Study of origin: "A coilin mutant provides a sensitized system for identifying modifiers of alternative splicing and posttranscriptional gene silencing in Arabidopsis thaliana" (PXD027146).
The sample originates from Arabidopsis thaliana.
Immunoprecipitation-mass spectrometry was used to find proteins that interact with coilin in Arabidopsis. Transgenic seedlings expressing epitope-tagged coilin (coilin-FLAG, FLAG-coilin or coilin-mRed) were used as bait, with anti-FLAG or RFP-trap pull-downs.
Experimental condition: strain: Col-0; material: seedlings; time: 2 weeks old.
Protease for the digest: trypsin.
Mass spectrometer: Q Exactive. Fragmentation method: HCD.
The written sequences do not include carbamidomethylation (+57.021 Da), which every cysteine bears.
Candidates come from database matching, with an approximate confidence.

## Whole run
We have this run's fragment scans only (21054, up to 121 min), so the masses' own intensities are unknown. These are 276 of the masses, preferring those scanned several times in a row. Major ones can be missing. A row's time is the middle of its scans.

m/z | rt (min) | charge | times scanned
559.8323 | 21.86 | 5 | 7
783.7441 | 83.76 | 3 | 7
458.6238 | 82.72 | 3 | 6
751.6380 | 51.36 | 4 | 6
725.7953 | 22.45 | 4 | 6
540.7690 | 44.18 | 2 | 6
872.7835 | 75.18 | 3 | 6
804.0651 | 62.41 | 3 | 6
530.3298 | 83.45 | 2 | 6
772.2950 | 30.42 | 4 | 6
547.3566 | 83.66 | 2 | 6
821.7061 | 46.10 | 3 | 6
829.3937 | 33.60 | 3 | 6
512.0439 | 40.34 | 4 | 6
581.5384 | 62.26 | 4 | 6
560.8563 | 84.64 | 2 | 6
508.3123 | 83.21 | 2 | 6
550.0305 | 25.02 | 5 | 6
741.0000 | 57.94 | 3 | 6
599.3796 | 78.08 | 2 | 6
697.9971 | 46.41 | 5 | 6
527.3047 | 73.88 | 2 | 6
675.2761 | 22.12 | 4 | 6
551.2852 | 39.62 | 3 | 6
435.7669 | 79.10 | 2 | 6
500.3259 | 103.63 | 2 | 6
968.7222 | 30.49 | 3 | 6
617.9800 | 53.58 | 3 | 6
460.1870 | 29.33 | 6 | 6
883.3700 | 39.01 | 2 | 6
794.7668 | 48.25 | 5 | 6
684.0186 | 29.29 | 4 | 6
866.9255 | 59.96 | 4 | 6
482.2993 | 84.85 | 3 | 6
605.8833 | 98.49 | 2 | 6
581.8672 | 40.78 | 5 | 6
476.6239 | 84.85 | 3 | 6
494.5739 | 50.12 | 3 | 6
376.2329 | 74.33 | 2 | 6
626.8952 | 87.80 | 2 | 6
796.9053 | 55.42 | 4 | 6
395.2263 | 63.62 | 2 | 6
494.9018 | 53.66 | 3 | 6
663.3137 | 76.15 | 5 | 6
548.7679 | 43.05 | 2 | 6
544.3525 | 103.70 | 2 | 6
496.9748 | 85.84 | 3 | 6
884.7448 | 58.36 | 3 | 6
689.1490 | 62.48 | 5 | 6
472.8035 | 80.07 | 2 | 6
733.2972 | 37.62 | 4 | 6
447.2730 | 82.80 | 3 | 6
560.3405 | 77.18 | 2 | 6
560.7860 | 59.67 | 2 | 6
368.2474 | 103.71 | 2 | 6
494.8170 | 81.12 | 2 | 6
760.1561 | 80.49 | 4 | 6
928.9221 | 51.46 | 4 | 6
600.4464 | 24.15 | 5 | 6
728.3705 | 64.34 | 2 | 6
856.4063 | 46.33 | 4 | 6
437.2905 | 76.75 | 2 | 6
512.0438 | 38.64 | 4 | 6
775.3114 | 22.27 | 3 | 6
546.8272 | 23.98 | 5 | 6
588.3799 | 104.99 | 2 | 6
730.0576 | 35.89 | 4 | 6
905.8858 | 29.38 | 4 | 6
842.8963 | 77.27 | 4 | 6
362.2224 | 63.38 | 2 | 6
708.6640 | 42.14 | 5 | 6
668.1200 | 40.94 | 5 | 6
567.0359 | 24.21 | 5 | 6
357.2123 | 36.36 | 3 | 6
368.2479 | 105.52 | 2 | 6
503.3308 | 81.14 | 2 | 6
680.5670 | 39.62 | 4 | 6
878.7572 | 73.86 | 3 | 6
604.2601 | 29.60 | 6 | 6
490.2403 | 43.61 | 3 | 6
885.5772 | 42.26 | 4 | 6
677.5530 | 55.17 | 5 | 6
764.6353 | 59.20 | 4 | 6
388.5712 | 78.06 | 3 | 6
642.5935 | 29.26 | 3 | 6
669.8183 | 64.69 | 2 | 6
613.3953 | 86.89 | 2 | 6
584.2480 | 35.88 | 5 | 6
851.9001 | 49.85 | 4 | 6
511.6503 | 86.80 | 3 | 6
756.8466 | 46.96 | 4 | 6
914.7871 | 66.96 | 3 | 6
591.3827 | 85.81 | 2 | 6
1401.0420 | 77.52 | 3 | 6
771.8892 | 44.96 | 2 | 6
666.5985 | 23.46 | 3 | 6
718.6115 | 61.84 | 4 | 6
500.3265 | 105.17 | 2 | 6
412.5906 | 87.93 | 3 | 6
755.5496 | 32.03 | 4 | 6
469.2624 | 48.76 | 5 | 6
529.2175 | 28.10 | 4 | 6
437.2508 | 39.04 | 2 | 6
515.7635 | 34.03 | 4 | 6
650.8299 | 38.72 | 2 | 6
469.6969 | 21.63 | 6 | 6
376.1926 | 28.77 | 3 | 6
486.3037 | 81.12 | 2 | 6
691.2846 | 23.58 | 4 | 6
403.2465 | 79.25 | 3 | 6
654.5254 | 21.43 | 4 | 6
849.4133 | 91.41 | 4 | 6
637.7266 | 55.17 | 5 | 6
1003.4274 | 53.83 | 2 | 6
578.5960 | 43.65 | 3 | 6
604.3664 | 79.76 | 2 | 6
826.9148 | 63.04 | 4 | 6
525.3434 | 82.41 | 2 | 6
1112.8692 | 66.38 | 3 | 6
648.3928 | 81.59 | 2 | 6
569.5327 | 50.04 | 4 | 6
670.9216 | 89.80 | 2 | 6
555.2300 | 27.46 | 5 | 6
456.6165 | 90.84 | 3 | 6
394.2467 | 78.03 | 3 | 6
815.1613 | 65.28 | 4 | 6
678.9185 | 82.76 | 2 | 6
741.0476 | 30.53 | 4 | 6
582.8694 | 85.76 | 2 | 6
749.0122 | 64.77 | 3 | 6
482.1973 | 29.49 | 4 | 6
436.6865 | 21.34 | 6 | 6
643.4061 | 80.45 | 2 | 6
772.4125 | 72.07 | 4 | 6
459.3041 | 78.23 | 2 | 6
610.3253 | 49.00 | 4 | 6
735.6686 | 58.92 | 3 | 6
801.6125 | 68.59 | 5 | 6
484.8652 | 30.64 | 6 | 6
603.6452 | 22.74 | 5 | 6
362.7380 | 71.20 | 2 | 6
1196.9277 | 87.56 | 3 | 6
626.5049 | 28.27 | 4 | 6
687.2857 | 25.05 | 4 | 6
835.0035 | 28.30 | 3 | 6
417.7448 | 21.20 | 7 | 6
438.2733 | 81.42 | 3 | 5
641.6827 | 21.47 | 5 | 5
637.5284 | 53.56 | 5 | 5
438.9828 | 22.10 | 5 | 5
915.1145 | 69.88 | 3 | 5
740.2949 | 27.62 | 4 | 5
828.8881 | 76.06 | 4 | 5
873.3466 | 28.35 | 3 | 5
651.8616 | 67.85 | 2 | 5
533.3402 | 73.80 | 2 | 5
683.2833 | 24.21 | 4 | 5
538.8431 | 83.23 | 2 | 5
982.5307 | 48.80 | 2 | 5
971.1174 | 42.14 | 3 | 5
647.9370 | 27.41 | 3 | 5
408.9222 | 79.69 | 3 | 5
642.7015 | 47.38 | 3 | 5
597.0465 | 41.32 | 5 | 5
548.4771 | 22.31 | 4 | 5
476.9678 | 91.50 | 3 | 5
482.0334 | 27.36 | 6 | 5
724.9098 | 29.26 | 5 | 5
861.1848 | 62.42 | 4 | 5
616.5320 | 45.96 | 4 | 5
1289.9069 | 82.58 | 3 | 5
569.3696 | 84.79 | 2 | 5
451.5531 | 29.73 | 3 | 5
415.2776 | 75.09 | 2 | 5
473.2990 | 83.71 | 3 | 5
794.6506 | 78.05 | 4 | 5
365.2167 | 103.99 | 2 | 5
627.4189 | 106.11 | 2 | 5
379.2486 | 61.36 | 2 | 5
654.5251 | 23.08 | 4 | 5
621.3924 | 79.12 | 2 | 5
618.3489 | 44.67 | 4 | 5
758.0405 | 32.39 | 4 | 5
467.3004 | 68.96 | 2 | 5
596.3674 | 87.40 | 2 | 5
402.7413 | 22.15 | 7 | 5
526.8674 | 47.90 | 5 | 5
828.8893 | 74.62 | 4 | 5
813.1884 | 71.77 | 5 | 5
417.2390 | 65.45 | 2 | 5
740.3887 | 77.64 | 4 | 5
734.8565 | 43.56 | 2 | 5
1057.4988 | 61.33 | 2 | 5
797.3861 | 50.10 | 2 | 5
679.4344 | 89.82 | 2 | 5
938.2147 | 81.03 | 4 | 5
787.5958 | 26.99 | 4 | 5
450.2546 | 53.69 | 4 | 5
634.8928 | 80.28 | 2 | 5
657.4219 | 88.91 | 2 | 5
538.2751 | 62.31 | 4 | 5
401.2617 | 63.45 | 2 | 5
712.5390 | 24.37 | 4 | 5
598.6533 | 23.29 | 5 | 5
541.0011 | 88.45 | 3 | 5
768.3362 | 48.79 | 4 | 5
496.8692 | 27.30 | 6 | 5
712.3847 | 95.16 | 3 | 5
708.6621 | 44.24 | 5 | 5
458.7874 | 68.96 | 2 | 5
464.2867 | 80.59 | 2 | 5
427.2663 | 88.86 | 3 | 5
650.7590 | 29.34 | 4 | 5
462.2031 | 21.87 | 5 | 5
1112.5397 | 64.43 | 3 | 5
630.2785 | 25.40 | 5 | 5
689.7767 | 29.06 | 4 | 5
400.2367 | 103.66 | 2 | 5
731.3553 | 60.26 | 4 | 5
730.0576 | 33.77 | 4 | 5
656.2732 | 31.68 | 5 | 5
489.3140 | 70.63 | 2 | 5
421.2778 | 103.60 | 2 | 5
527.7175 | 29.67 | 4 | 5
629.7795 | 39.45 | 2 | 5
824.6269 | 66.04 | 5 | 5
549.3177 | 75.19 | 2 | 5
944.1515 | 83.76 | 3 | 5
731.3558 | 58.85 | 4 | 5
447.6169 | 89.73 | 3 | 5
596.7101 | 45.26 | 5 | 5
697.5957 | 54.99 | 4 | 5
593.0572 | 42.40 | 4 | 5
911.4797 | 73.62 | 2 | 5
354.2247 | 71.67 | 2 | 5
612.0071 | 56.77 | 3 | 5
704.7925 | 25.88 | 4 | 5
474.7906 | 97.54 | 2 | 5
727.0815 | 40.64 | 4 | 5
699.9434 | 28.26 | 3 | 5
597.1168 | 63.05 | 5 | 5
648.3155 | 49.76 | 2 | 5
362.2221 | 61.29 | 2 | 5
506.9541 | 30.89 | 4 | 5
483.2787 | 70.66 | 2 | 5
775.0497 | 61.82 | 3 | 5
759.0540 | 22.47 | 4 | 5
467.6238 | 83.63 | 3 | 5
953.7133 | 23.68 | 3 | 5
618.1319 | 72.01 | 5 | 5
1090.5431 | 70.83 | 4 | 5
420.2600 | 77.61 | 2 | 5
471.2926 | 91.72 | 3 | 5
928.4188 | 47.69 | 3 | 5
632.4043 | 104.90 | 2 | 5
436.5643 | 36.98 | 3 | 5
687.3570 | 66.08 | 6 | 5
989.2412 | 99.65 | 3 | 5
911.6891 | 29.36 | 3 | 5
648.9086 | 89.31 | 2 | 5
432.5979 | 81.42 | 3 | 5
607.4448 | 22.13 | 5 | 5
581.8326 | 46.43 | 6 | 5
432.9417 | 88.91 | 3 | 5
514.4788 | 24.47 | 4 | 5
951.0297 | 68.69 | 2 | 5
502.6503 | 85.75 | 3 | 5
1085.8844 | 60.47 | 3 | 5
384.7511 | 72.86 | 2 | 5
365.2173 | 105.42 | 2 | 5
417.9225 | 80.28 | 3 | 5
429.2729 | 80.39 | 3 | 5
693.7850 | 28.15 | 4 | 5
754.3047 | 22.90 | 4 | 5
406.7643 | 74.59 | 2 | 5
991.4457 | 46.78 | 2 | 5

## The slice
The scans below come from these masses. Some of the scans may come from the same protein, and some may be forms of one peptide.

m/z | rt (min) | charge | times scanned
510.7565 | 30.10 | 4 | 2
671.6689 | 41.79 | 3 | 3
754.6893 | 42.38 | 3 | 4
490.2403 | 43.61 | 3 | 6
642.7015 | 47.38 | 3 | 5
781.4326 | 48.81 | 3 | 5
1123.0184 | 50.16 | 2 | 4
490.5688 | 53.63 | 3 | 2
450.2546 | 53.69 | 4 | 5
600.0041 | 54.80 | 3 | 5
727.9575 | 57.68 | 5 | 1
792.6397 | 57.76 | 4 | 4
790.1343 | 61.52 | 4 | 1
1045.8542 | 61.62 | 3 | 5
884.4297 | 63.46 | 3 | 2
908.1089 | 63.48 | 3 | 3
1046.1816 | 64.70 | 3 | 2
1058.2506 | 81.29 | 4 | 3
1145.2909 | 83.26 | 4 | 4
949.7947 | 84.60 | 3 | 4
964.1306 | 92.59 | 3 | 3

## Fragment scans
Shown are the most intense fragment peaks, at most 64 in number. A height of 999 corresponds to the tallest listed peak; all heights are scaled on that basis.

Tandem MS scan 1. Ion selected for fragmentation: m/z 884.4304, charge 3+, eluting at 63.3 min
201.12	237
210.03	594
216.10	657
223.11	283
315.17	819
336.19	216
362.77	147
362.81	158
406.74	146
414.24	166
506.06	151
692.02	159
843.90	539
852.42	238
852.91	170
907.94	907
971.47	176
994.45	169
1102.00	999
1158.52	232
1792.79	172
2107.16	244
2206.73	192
Rank 1: SQVVKEGYTIHGNTGDQWSDLLGF (confidence 90%)
Protein: hypothetical protein (AT9943_LOCUS17021, A0A7G2F1H0)
Identified fragments: 1102.00 -> b20^2+, 907.94 -> b17^2+, 315.17 -> b3, 216.10 -> b2, 843.90 -> b16^2+, 223.11 -> y2, 336.19 -> y3, 414.24 -> b4

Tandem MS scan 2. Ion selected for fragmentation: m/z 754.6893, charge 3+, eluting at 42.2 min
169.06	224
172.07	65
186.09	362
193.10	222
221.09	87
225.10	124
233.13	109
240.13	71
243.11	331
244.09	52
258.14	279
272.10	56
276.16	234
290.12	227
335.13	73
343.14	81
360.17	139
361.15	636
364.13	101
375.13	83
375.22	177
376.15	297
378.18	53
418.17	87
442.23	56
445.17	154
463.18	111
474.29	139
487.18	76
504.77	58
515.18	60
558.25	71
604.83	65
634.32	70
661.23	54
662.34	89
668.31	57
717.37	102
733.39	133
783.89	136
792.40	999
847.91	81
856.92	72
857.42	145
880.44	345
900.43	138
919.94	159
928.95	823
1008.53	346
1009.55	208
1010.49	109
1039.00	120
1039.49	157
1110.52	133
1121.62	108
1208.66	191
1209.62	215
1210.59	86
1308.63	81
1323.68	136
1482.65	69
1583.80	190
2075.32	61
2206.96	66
Rank 1: ANGYGSEPYDSIKYNEVVEK (confidence 99%)
Protein: hypothetical protein (AT9943_LOCUS17021, A0A7G2F1H0)
Identified fragments: 792.40 -> y13^2+, 928.95 -> y16^2+, 186.09 -> b2, 1008.53 -> y8, 880.44 -> y7, 243.11 -> b3, 376.15 -> int. PYD, 258.14 -> y2-H2O, 276.16 -> y2, 169.06 -> b2-NH3, 193.10 -> int. GY-CO, 1208.66 -> y10, 1583.80 -> y13, 375.22 -> y3, 919.94 -> y16-H2O^2+, 857.42 -> y14^2+ 13C, 474.29 -> y4, 900.43 -> y15^2+, 783.89 -> y13-NH3^2+, 1323.68 -> y11, 225.10 -> b3-H2O, 1039.00 -> y18^2+, 463.18 -> int. PYDS, 1010.49 -> y17^2+, 1121.62 -> y9, 717.37 -> y6, 662.34 -> y11^2+, 221.09 -> int. GY, 847.91 -> y14-H2O^2+, 335.13 -> int. NGY, 856.92 -> y14^2+, 172.07 -> int. NG, 604.83 -> y10^2+, 504.77 -> y8^2+, 442.23 -> int. NEVV, 244.09 -> int. NE

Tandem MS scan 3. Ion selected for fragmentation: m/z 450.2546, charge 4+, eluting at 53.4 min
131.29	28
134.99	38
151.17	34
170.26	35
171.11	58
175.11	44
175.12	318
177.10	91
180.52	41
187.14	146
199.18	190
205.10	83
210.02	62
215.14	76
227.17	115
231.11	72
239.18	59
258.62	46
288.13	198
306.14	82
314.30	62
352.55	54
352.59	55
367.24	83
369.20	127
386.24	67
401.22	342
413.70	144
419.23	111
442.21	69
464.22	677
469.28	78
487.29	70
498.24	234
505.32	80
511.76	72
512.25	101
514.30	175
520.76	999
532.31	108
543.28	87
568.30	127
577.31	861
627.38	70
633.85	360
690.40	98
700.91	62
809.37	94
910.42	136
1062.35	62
Rank 1: LGFTIILLTGRDEGHR (confidence 99%)
Protein: hypothetical protein (AT9943_LOCUS17021, A0A7G2F1H0)
Identified fragments: 520.76 -> y9^2+, 577.31 -> y10^2+, 464.22 -> y8^2+, 633.85 -> y11^2+, 401.22 -> b4-H2O, 175.12 -> y1, 498.24 -> y4, 288.13 -> int. GFT-H2O, 199.18 -> int. II-CO, 514.30 -> b5-H2O, 187.14 -> int. TI-CO, 413.70 -> y7^2+, 910.42 -> y8-NH3, 568.30 -> y10-H2O^2+, 369.20 -> y3, 227.17 -> int. II, 419.23 -> b4, 532.31 -> b5, 512.25 -> y9-NH3^2+, 690.40 -> y12^2+, 809.37 -> y7-NH3, 205.10 -> y5^3+, 306.14 -> int. GFT, 215.14 -> int. TI, 511.76 -> y9-H2O^2+, 627.38 -> b6-H2O, 171.11 -> b2

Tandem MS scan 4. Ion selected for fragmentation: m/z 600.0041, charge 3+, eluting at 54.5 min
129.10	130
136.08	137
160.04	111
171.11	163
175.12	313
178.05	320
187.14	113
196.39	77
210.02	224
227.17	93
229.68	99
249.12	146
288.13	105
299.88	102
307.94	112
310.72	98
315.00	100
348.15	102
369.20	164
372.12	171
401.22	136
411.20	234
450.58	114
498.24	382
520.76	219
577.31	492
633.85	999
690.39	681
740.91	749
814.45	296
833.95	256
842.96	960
The same neutral mass as scan 3, in a different charge state. Recurring here: that scan's b2, y1, y3, y4, y9^2+, y10^2+, y11^2+ and y12^2+.
Rank 1: LGFTIILLTGRDEGHR (confidence 99%)
Protein: hypothetical protein (AT9943_LOCUS17021, A0A7G2F1H0)
Identified fragments: 633.85 -> y11^2+, 842.96 -> y15^2+, 740.91 -> y13^2+, 690.39 -> y12^2+, 577.31 -> y10^2+, 498.24 -> y4, 175.12 -> y1, 814.45 -> y14^2+, 833.95 -> y15-H2O^2+, 520.76 -> y9^2+, 369.20 -> y3, 171.11 -> b2, 249.12 -> int. FT, 401.22 -> b4-H2O, 227.17 -> int. II

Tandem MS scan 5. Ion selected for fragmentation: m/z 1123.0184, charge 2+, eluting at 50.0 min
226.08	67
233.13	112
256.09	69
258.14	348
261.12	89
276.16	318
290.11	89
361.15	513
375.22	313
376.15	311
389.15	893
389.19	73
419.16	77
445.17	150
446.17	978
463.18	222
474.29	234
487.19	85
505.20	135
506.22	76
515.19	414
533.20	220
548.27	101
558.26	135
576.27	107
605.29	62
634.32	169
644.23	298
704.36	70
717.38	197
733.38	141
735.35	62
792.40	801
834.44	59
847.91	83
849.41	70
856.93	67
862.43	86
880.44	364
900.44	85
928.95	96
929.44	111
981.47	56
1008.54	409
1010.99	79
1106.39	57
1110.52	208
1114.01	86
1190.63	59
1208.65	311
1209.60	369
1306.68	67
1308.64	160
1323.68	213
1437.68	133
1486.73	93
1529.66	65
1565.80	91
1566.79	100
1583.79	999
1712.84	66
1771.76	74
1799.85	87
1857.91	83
Against scan 2, this peptide measures about 17.02 Da lighter. The peaks in common include that scan's y8, y10, y11, y13, y13^2+, y14^2+, y15^2+ and y16^2+. Shifted by that mass: that scan's b3 to 226.08.
Rank 1: AN[-17.0265]GYGSEPYDSIKYNEVVEK (confidence 70%)
Protein: hypothetical protein (AT9943_LOCUS17021, A0A7G2F1H0), if the peptide is right
Identified fragments: 1583.79 -> y13, 446.17 -> b5, 389.15 -> b4, 792.40 -> y13^2+, 361.15 -> a4, 515.19 -> b6-H2O, 1008.54 -> y8, 880.44 -> y7, 258.14 -> y2-H2O, 276.16 -> y2, 375.22 -> y3, 376.15 -> int. PYD, 1208.65 -> y10, 644.23 -> b7-H2O, 474.29 -> y4, 463.18 -> int. PYDS, 533.20 -> b6, 1323.68 -> y11, 717.38 -> y6, 505.20 -> a6, 233.13 -> int. PY-CO, 576.27 -> int. PYDSI, 1566.79 -> y13-H2O 13C, 928.95 -> y16^2+, 1486.73 -> y12, 1565.80 -> y13-H2O, 261.12 -> int. PY, 862.43 -> y7-H2O, 1114.01 -> precursor-H2O^2+, 900.44 -> y15^2+, 847.91 -> y14-H2O^2+, 1771.76 -> b16, 704.36 -> int. PYDSIK, 856.93 -> y14^2+, 226.08 -> b3, 1712.84 -> y14, 735.35 -> y12-NH3^2+, 1190.63 -> y10-H2O

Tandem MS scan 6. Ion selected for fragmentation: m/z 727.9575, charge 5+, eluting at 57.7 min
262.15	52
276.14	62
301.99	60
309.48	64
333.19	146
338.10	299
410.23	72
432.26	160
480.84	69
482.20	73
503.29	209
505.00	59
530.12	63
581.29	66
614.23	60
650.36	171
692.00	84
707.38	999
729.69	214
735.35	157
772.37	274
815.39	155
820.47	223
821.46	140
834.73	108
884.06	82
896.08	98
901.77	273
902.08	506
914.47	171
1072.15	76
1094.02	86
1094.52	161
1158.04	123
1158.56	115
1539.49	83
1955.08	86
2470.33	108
Rank 1: SEQRSQVVKEGYTIHGNTGDQWSDLLGFAVASR (confidence 90%)
Protein: hypothetical protein (AT9943_LOCUS17021, A0A7G2F1H0)
Identified fragments: 707.38 -> y7, 772.37 -> b21^3+, 820.47 -> y8, 729.69 -> b20^3+, 503.29 -> y5, 650.36 -> y6, 914.47 -> b8, 1094.52 -> b20^2+ 13C, 432.26 -> y4, 815.39 -> b7, 333.19 -> y3, 1158.04 -> b21^2+, 1094.02 -> b20^2+, 262.15 -> y2

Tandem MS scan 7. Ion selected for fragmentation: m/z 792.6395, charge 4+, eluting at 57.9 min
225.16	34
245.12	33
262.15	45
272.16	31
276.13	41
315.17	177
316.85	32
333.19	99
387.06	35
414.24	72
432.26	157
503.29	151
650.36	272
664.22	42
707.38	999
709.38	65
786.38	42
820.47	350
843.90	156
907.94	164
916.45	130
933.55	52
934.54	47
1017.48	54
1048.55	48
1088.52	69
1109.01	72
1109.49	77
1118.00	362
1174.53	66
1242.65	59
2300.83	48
Against scan 6, the neutral mass is about 468.22 Da lighter. Shared peaks include scan 6's y2, y3, y4, y5, y6, y7 and y8.
Rank 1: SQVVKEGYTIHGNTGDQW[+31.9898]SDLLGFAVASR (confidence 85%)
Protein: hypothetical protein (AT9943_LOCUS17021, A0A7G2F1H0)
Identified fragments: 707.38 -> y7, 1118.00 -> b20^2+, 820.47 -> y8, 650.36 -> y6, 315.17 -> b3, 907.94 -> b17^2+, 432.26 -> y4, 843.90 -> b16^2+, 503.29 -> y5, 333.19 -> y3, 1109.49 -> b20-NH3^2+, 1109.01 -> b20-H2O^2+, 414.24 -> b4, 1088.52 -> y20^2+, 1174.53 -> b21^2+, 1242.65 -> b11, 933.55 -> y9, 262.15 -> y2, 786.38 -> b15^2+, 276.13 -> int. GFA, 245.12 -> y2-NH3

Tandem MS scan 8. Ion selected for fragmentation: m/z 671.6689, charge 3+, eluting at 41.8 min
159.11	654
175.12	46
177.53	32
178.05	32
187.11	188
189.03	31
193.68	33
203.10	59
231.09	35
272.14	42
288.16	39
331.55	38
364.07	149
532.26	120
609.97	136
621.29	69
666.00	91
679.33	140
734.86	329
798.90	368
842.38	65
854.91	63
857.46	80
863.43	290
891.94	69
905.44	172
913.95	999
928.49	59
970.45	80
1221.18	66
Rank 1: SVTEKNLRDAGYFGWNR (confidence 99%)
Protein: hypothetical protein (AT9943_LOCUS17021, A0A7G2F1H0)
Identified fragments: 913.95 -> y15^2+, 159.11 -> a2, 798.90 -> y13^2+, 734.86 -> y12^2+, 863.43 -> y14^2+, 187.11 -> b2, 905.44 -> y15-NH3^2+, 679.33 -> y5, 532.26 -> y4, 666.00 -> precursor-NH3^3+, 970.45 -> y8, 621.29 -> y10^2+, 842.38 -> y6, 854.91 -> y14-NH3^2+, 203.10 -> int. TE-CO, 175.12 -> y1, 272.14 -> y2-NH3, 288.16 -> b3, 231.09 -> int. TE

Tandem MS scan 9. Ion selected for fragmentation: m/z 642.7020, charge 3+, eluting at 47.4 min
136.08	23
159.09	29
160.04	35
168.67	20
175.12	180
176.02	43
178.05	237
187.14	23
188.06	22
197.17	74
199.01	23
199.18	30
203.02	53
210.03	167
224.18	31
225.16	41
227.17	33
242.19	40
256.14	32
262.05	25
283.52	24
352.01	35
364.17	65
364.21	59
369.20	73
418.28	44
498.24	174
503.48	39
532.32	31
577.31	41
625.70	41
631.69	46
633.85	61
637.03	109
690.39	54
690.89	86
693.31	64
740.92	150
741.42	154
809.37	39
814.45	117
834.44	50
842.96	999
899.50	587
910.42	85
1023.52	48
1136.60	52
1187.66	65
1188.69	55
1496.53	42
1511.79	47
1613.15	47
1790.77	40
Relative to scan 4, the neutral mass is about 128.09 Da heavier. Shared peaks include that scan's y3, y4, y10^2+, y11^2+, y12^2+, y13^2+, y14^2+ and y15^2+.
Rank 1: KLGFTIILLTGRDEGHR (confidence 99%)
Protein: hypothetical protein (AT9943_LOCUS17021, A0A7G2F1H0)
Identified fragments: 842.96 -> y15^2+, 899.50 -> y16^2+, 175.12 -> y1, 498.24 -> y4, 741.42 -> y13^2+ 13C, 740.92 -> y13^2+, 814.45 -> y14^2+, 637.03 -> precursor-NH3^3+, 690.89 -> y12^2+ 13C, 369.20 -> y3, 633.85 -> y11^2+, 690.39 -> y12^2+, 834.44 -> y15-NH3^2+, 577.31 -> y10^2+, 225.16 -> b2-NH3, 242.19 -> b2, 227.17 -> int. II, 224.18 -> b2-H2O, 199.18 -> int. II-CO

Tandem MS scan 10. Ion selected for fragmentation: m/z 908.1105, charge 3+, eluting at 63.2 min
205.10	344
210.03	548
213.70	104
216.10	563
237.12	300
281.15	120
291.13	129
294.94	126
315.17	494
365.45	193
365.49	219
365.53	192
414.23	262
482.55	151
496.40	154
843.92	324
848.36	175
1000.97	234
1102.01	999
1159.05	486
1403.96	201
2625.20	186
Relative to scan 1, the neutral mass is about 71.04 Da heavier. The peaks in common include that scan's b2, b3, b4, b16^2+ and b20^2+.
Rank 1: SQVVKEGYTIHGNTGDQWSDLLGFA (confidence 90%)
Protein: hypothetical protein (AT9943_LOCUS17021, A0A7G2F1H0)
Identified fragments: 1102.01 -> b20^2+, 216.10 -> b2, 315.17 -> b3, 205.10 -> int. GF, 843.92 -> b16^2+, 237.12 -> y2, 414.23 -> b4, 1000.97 -> b18^2+

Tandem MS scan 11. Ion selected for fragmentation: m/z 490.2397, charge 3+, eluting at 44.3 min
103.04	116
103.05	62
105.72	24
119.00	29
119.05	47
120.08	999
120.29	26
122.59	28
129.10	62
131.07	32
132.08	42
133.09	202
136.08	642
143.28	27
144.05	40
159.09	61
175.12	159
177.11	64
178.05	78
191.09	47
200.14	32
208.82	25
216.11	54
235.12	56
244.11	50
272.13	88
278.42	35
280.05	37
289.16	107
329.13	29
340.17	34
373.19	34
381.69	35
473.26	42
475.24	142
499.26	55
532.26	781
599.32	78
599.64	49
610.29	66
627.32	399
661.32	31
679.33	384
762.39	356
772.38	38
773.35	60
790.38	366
Against scan 8, the neutral mass is about 544.29 Da lighter. Recurring here: scan 8's y1, y4 and y5.
Rank 1: NLRDAGYFGWNR (confidence 99%)
Protein: hypothetical protein (AT9943_LOCUS17021, A0A7G2F1H0)
Identified fragments: 120.08 -> Imm-F, 532.26 -> y4, 136.08 -> Imm-Y, 627.32 -> b6, 679.33 -> y5, 790.38 -> b7, 762.39 -> a7, 175.12 -> y1, 475.24 -> y3, 289.16 -> y2, 272.13 -> y2-NH3, 610.29 -> b6-NH3, 159.09 -> Imm-W, 773.35 -> b7-NH3, 499.26 -> b4, 216.11 -> int. GW-CO, 244.11 -> int. GW, 772.38 -> b7-H2O, 340.17 -> y5^2+, 200.14 -> a2

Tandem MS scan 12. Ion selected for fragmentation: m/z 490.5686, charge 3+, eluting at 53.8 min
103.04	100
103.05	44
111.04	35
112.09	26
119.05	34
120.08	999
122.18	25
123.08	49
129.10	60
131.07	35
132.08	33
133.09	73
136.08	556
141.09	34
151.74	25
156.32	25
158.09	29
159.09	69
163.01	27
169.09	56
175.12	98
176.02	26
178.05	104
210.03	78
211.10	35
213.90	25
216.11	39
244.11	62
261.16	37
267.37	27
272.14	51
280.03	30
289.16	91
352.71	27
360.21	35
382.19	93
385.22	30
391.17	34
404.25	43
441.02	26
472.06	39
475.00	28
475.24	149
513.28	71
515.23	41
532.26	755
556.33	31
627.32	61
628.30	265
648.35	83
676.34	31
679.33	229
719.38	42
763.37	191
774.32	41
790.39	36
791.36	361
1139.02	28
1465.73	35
Compared with scan 11, the neutral mass is about 0.99 Da heavier. Shared peaks include that scan's y1, y2, y3, y4 and y5. Shifted by that mass: scan 11's b6 to 628.30, b7 to 791.36.
Rank 1: N[+0.9840]LRDAGYFGWNR (confidence 98%)
Protein: hypothetical protein (AT9943_LOCUS17021, A0A7G2F1H0)
Identified fragments: 120.08 -> Imm-F, 532.26 -> y4, 136.08 -> Imm-Y, 791.36 -> b7, 628.30 -> b6, 679.33 -> y5, 763.37 -> a7, 475.24 -> y3, 175.12 -> y1, 289.16 -> y2, 159.09 -> Imm-W, 244.11 -> int. GW, 272.14 -> y2-NH3, 515.23 -> y4-NH3, 216.11 -> int. GW-CO, 385.22 -> b3, 158.09 -> y1-NH3, 112.09 -> Imm-R-NH3

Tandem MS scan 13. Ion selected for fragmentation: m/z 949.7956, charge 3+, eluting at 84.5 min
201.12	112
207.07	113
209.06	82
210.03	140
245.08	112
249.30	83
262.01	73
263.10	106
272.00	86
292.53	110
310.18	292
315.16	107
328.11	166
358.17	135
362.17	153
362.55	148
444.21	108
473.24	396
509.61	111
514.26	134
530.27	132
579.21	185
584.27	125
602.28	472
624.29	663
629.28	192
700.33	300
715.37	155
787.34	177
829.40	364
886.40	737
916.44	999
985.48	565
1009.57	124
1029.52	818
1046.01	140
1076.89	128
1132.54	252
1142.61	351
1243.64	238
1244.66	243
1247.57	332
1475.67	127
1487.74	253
Rank 1: VGGDGKDAWVFDIDETLLSNIEYYK (confidence 99%)
Protein: hypothetical protein (AT9943_LOCUS17021, A0A7G2F1H0)
Identified fragments: 916.44 -> y7, 1029.52 -> y8, 886.40 -> b9, 624.29 -> b12^2+, 985.48 -> b10, 602.28 -> y4, 473.24 -> y3, 829.40 -> y6, 1142.61 -> y9, 1247.57 -> b12, 700.33 -> b8, 310.18 -> y2, 1487.74 -> y12, 1132.54 -> b11, 1244.66 -> y10 13C, 1243.64 -> y10, 629.28 -> b7, 715.37 -> y5, 362.17 -> int. VFD, 514.26 -> b6, 1475.67 -> b14, 584.27 -> y4-H2O, 201.12 -> int. LS, 245.08 -> int. DE, 444.21 -> int. SNIE, 315.16 -> int. KDA, 263.10 -> int. FD

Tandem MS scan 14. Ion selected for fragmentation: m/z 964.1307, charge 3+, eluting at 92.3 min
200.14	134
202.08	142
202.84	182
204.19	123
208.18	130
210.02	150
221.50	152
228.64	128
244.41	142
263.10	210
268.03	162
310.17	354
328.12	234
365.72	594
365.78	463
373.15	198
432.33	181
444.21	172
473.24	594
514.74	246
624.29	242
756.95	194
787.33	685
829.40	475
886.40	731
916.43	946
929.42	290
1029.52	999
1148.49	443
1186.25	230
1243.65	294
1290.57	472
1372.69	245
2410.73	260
Rank 1: not identified

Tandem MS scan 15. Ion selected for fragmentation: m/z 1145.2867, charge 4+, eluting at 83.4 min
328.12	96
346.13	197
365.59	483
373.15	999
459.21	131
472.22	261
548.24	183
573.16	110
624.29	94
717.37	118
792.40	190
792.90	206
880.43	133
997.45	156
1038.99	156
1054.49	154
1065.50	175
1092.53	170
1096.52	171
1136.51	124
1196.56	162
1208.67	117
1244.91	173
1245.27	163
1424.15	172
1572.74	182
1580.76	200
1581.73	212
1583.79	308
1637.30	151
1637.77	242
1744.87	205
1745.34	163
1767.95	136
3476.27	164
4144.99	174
Compared with scan 2, the neutral mass is about 2316.07 Da heavier. Shared peaks include scan 2's y6, y7, y10, y13, y13^2+ and y18^2+.
Rank 1: DAWVFDIDETLLSNIEYYKAN[+0.9840]GYGSEPYDSIKYNEVVEK (confidence 75%); else DAWVFDIDETLLSN[+0.9840]IEYYKANGYGSEPYDSIKYNEVVEK (confidence 5%)
Localization is not certain.
Protein: hypothetical protein (AT9943_LOCUS17021, A0A7G2F1H0)
Identified fragments (top candidate): 373.15 -> b3, 1583.79 -> y13, 472.22 -> b4, 792.90 -> y13^2+ 13C, 1580.76 -> y27^2+, 346.13 -> int. DET, 792.40 -> y13^2+, 1096.52 -> y19^2+, 1038.99 -> y18^2+, 1637.30 -> y28^2+, 880.43 -> y7, 459.21 -> int. IDET, 717.37 -> y6, 1208.67 -> y10

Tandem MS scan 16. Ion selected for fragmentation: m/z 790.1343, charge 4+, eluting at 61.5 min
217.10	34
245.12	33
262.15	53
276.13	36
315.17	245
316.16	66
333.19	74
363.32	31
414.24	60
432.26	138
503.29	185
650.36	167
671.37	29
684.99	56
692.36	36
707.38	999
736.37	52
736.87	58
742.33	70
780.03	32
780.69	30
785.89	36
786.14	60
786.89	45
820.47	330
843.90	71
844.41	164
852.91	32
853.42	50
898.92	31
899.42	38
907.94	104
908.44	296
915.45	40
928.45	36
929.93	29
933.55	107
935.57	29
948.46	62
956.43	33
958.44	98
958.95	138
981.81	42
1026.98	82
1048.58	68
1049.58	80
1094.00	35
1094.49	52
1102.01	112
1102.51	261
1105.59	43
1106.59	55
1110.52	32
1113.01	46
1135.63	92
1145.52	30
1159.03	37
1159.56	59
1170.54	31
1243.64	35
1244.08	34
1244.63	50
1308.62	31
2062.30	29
Rank 1: not identified

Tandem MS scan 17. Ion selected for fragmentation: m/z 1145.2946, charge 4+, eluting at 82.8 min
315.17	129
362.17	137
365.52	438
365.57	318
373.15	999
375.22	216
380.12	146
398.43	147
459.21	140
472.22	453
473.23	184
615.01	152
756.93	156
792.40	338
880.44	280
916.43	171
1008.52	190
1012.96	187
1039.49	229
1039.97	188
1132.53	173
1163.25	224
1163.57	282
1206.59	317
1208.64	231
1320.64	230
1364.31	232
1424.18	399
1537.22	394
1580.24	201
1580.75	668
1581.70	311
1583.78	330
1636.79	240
Rank 1: DAWVFDIDETLLSNIEYYKANGYGSEPYDSIKYNEVVEK isolated at M+1 (confidence 55%)
Protein: hypothetical protein (AT9943_LOCUS17021, A0A7G2F1H0), if the peptide is right
Identified fragments: 373.15 -> b3, 1580.75 -> y27^2+ 13C, 472.22 -> b4, 1424.18 -> b25-H2O^2+, 1537.22 -> b27-H2O^2+, 792.40 -> y13^2+, 1583.78 -> y13, 880.44 -> y7, 1636.79 -> y28^2+, 1208.64 -> y10, 375.22 -> y3, 1580.24 -> y27^2+, 1008.52 -> y8, 459.21 -> int. IDET, 315.17 -> int. LSN

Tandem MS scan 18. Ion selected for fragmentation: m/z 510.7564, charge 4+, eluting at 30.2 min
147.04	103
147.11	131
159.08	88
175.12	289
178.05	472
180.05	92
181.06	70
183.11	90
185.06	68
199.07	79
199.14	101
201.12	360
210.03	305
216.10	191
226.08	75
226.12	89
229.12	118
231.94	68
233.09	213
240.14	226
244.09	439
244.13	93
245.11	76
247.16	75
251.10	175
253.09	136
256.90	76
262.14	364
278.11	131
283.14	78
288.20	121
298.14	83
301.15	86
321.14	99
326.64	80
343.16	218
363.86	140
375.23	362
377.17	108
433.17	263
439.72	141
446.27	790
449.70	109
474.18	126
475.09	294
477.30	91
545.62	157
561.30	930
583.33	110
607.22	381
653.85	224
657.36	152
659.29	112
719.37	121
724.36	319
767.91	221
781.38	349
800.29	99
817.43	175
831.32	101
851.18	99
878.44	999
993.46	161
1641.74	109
Rank 1: YNEVVEKGKDPGYDASLR (confidence 99%)
Protein: hypothetical protein (AT9943_LOCUS17021, A0A7G2F1H0)
Identified fragments: 878.44 -> y8, 561.30 -> y5, 446.27 -> y4, 244.09 -> int. NE, 375.23 -> y3, 201.12 -> int. SL, 781.38 -> y7, 724.36 -> y6, 175.12 -> y1, 433.17 -> int. DPGY, 653.85 -> y12^2+, 343.16 -> int. NEV, 216.10 -> int. NE-CO, 817.43 -> y15^2+, 993.46 -> y9, 439.72 -> y8^2+, 278.11 -> b2, 288.20 -> y2, 229.12 -> int. EV, 199.14 -> int. VV, 244.13 -> int. KD, 183.11 -> int. SL-H2O, 159.08 -> int. AS, 301.15 -> int. GKD, 226.08 -> int. NE-H2O

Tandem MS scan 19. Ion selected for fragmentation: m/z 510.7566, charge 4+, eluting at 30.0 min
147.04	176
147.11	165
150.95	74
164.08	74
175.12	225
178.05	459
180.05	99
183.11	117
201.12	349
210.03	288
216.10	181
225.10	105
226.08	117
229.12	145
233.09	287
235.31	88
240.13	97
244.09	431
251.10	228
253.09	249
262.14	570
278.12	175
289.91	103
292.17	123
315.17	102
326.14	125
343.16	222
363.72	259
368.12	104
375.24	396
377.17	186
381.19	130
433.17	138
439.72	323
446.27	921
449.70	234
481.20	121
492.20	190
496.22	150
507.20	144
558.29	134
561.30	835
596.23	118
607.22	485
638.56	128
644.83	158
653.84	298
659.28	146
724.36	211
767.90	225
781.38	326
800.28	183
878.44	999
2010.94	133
Same precursor as scan 18 and at about the same time. Recurring here: scan 18's y3, y4, y5, y6, y7, y8, y8^2+ and y12^2+.
Rank 1: YNEVVEKGKDPGYDASLR (confidence 99%)
Protein: hypothetical protein (AT9943_LOCUS17021, A0A7G2F1H0)
Identified fragments: 878.44 -> y8, 446.27 -> y4, 561.30 -> y5, 375.24 -> y3, 781.38 -> y7, 439.72 -> y8^2+, 653.84 -> y12^2+, 767.90 -> y14^2+, 175.12 -> y1, 343.16 -> int. NEV, 724.36 -> y6, 278.12 -> b2, 644.83 -> y12-H2O^2+, 433.17 -> int. DPGY, 315.17 -> int. EKG

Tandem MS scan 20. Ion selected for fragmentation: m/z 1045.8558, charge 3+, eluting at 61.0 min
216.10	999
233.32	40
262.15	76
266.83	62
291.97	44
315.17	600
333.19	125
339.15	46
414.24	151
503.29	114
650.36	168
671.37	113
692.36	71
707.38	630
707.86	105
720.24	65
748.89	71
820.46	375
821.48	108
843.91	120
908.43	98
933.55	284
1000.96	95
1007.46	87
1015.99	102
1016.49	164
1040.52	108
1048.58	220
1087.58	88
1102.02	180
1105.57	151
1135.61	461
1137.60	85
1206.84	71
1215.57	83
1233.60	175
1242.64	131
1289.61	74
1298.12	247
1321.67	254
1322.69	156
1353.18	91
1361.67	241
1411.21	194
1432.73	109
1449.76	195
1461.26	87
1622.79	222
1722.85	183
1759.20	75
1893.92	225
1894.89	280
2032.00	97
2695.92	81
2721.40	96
Against scan 7, this peptide measures about 31.98 Da lighter. Shared peaks include scan 7's b16^2+, y2, y3, y5, y6, y7, y8 and y9. Shifted by that mass, divided by the ion's charge: scan 7's b20^2+ to 1102.02.
Rank 1: SQVVKEGYTIHGNTGDQWSDLLGFAVASR (confidence 99%)
Protein: hypothetical protein (AT9943_LOCUS17021, A0A7G2F1H0)
Identified fragments: 216.10 -> b2, 707.38 -> y7, 315.17 -> b3, 1135.61 -> y11, 820.46 -> y8, 933.55 -> y9, 1321.67 -> y12, 1361.67 -> y25^2+, 1893.92 -> y18, 1048.58 -> y10, 1449.76 -> y13, 1411.21 -> y26^2+, 1722.85 -> y16, 1102.02 -> b20^2+, 650.36 -> y6, 1016.49 -> y19^2+ 13C, 414.24 -> b4, 1105.57 -> b10, 1242.64 -> b11, 333.19 -> y3, 843.91 -> b16^2+, 503.29 -> y5, 671.37 -> b6, 1432.73 -> y13-NH3, 1015.99 -> y19^2+, 1000.96 -> b18^2+, 1087.58 -> b10-H2O, 1007.46 -> y19-NH3^2+, 262.15 -> y2, 748.89 -> b14-H2O^2+

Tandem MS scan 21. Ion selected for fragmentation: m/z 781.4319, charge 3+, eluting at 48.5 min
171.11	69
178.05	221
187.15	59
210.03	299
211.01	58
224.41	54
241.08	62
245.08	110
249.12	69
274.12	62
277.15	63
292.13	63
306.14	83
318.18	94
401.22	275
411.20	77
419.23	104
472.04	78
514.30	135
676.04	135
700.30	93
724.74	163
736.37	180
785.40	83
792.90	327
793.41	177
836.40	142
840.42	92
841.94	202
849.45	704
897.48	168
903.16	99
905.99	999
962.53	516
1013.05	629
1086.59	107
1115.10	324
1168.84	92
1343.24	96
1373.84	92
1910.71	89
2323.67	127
Against scan 4, this peptide measures about 544.28 Da heavier. Shared peaks include that scan's b2. Moved by the same mass, divided by the ion's charge: that scan's y9^2+ to 792.90 (y14^2+ here), y10^2+ to 849.45 (y15^2+ here), y11^2+ to 905.99 (y16^2+ here), y12^2+ to 962.53 (y17^2+ here), y13^2+ to 1013.05 (y18^2+ here).
Rank 1: LGFTIILLTGRDEGHRSVTEK (confidence 90%)
Protein: hypothetical protein (AT9943_LOCUS17021, A0A7G2F1H0)
Identified fragments: 905.99 -> y16^2+, 849.45 -> y15^2+, 1013.05 -> y18^2+, 962.53 -> y17^2+, 792.90 -> y14^2+, 1115.10 -> y20^2+, 401.22 -> b4-H2O, 736.37 -> y13^2+, 897.48 -> y16-NH3^2+, 724.74 -> y19^3+, 514.30 -> b5-H2O, 245.08 -> int. DE, 1086.59 -> y19^2+, 419.23 -> b4, 318.18 -> b3, 306.14 -> int. GFT, 249.12 -> int. FT, 171.11 -> b2

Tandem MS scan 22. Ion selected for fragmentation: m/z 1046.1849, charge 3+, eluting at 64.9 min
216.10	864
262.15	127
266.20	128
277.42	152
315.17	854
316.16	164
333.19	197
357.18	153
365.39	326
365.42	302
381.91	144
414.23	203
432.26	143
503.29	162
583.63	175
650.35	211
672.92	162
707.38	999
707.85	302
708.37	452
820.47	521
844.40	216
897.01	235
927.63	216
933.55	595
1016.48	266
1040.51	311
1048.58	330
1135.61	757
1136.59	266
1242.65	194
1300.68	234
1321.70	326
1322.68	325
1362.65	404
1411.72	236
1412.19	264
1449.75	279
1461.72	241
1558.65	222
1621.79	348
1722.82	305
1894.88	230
Against scan 20, this peptide measures about 0.99 Da heavier. Shared peaks include scan 20's y6, y7, y8, y9, y10, y11, y13 and y16. Moved by the same mass, divided by the ion's charge: that scan's b16^2+ to 844.40, y18 to 1894.88, y19^2+ to 1016.48.
Rank 1: SQVVKEGYTIHGN[+0.9840]TGDQWSDLLGFAVASR (confidence 95%)
Protein: hypothetical protein (AT9943_LOCUS17021, A0A7G2F1H0)
Identified fragments: 707.38 -> y7, 216.10 -> b2, 315.17 -> b3, 1135.61 -> y11, 933.55 -> y9, 820.47 -> y8, 1621.79 -> y15, 1048.58 -> y10, 1321.70 -> y12, 1040.51 -> precursor-NH3^3+, 1722.82 -> y16, 707.85 -> b13^2+, 1449.75 -> y13, 1016.48 -> y19^2+, 1894.88 -> y18, 844.40 -> b16^2+, 650.35 -> y6, 414.23 -> b4, 333.19 -> y3, 1242.65 -> b11, 316.16 -> y3-NH3, 503.29 -> y5, 432.26 -> y4, 262.15 -> y2

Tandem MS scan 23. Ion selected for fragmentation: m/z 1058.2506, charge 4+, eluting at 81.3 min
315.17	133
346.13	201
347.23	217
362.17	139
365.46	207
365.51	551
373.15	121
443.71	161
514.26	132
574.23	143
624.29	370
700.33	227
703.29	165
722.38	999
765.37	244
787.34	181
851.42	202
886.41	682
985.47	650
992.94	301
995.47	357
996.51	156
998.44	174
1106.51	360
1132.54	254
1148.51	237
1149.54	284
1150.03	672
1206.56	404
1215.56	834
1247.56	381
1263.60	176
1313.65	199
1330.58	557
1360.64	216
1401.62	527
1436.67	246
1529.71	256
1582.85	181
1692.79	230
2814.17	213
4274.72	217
Relative to scan 13, the neutral mass is about 1382.61 Da heavier. The peaks in common include that scan's b6, b8, b9, b10, b11, b12 and b12^2+. Shifted by that mass: that scan's y2 to 1692.79 (y15 here).
Rank 1: VGGDGKDAWVFDIDETLLSNIEYYKAN[+0.9840]GYGSEPYDSIK (confidence 99%)
Protein: hypothetical protein (AT9943_LOCUS17021, A0A7G2F1H0)
Identified fragments: 722.38 -> y6, 1215.56 -> y11, 886.41 -> b9, 1150.03 -> y20^2+, 985.47 -> b10, 1330.58 -> y12, 1401.62 -> y13, 1206.56 -> y21^2+, 1247.56 -> b12, 624.29 -> b12^2+, 1106.51 -> y19^2+, 995.47 -> y9, 992.94 -> y17^2+, 1529.71 -> y14, 1132.54 -> b11, 765.37 -> y14^2+, 1692.79 -> y15, 700.33 -> b8, 347.23 -> y3, 1360.64 -> b13, 851.42 -> y7, 346.13 -> int. DET, 1313.65 -> y23^2+, 443.71 -> b9^2+, 315.17 -> int. KDA, 514.26 -> b6

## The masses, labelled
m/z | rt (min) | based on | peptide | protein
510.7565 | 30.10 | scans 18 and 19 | YNEVVEKGKDPGYDASLR | hypothetical protein (A0A7G2F1H0)
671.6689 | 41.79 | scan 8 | SVTEKNLRDAGYFGWNR | hypothetical protein (A0A7G2F1H0)
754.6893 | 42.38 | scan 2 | ANGYGSEPYDSIKYNEVVEK | hypothetical protein (A0A7G2F1H0)
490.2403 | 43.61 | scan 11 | NLRDAGYFGWNR | hypothetical protein (A0A7G2F1H0)
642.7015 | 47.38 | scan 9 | KLGFTIILLTGRDEGHR | hypothetical protein (A0A7G2F1H0)
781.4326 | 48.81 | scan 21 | LGFTIILLTGRDEGHRSVTEK | hypothetical protein (A0A7G2F1H0)
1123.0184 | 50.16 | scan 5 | AN[-17.0265]GYGSEPYDSIKYNEVVEK (uncertain) | hypothetical protein (A0A7G2F1H0), if the peptide is right
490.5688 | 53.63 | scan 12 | N[+0.9840]LRDAGYFGWNR | hypothetical protein (A0A7G2F1H0)
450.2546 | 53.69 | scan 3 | LGFTIILLTGRDEGHR | hypothetical protein (A0A7G2F1H0)
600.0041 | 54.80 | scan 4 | LGFTIILLTGRDEGHR | hypothetical protein (A0A7G2F1H0)
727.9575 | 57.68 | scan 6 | SEQRSQVVKEGYTIHGNTGDQWSDLLGFAVASR | hypothetical protein (A0A7G2F1H0)
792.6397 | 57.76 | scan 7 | SQVVKEGYTIHGNTGDQW[+31.9898]SDLLGFAVASR | hypothetical protein (A0A7G2F1H0)
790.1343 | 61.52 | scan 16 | not assigned | -
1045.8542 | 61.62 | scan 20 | SQVVKEGYTIHGNTGDQWSDLLGFAVASR | hypothetical protein (A0A7G2F1H0)
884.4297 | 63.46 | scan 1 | SQVVKEGYTIHGNTGDQWSDLLGF | hypothetical protein (A0A7G2F1H0)
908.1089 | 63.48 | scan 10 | SQVVKEGYTIHGNTGDQWSDLLGFA | hypothetical protein (A0A7G2F1H0)
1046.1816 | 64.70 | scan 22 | SQVVKEGYTIHGN[+0.9840]TGDQWSDLLGFAVASR | hypothetical protein (A0A7G2F1H0)
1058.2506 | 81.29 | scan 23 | VGGDGKDAWVFDIDETLLSNIEYYKAN[+0.9840]GYGSEPYDSIK | hypothetical protein (A0A7G2F1H0)
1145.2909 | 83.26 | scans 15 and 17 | DAWVFDIDETLLSNIEYYKAN[+0.9840]GYGSEPYDSIKYNEVVEK (site uncertain) | hypothetical protein (A0A7G2F1H0)
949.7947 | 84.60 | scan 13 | VGGDGKDAWVFDIDETLLSNIEYYK | hypothetical protein (A0A7G2F1H0)
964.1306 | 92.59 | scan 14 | not assigned | -

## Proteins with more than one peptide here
- Scans 1, 2, 3, 4, 6, 7, 8, 9, 10, 11, 12, 13, 15, 18, 19, 20, 21, 22 and 23: 14 peptides of hypothetical protein (AT9943_LOCUS17021, A0A7G2F1H0). These scans cover residues 99-154, 161-194 and 212-244 of its 501 residues. Scans 5 and 17 may belong here too.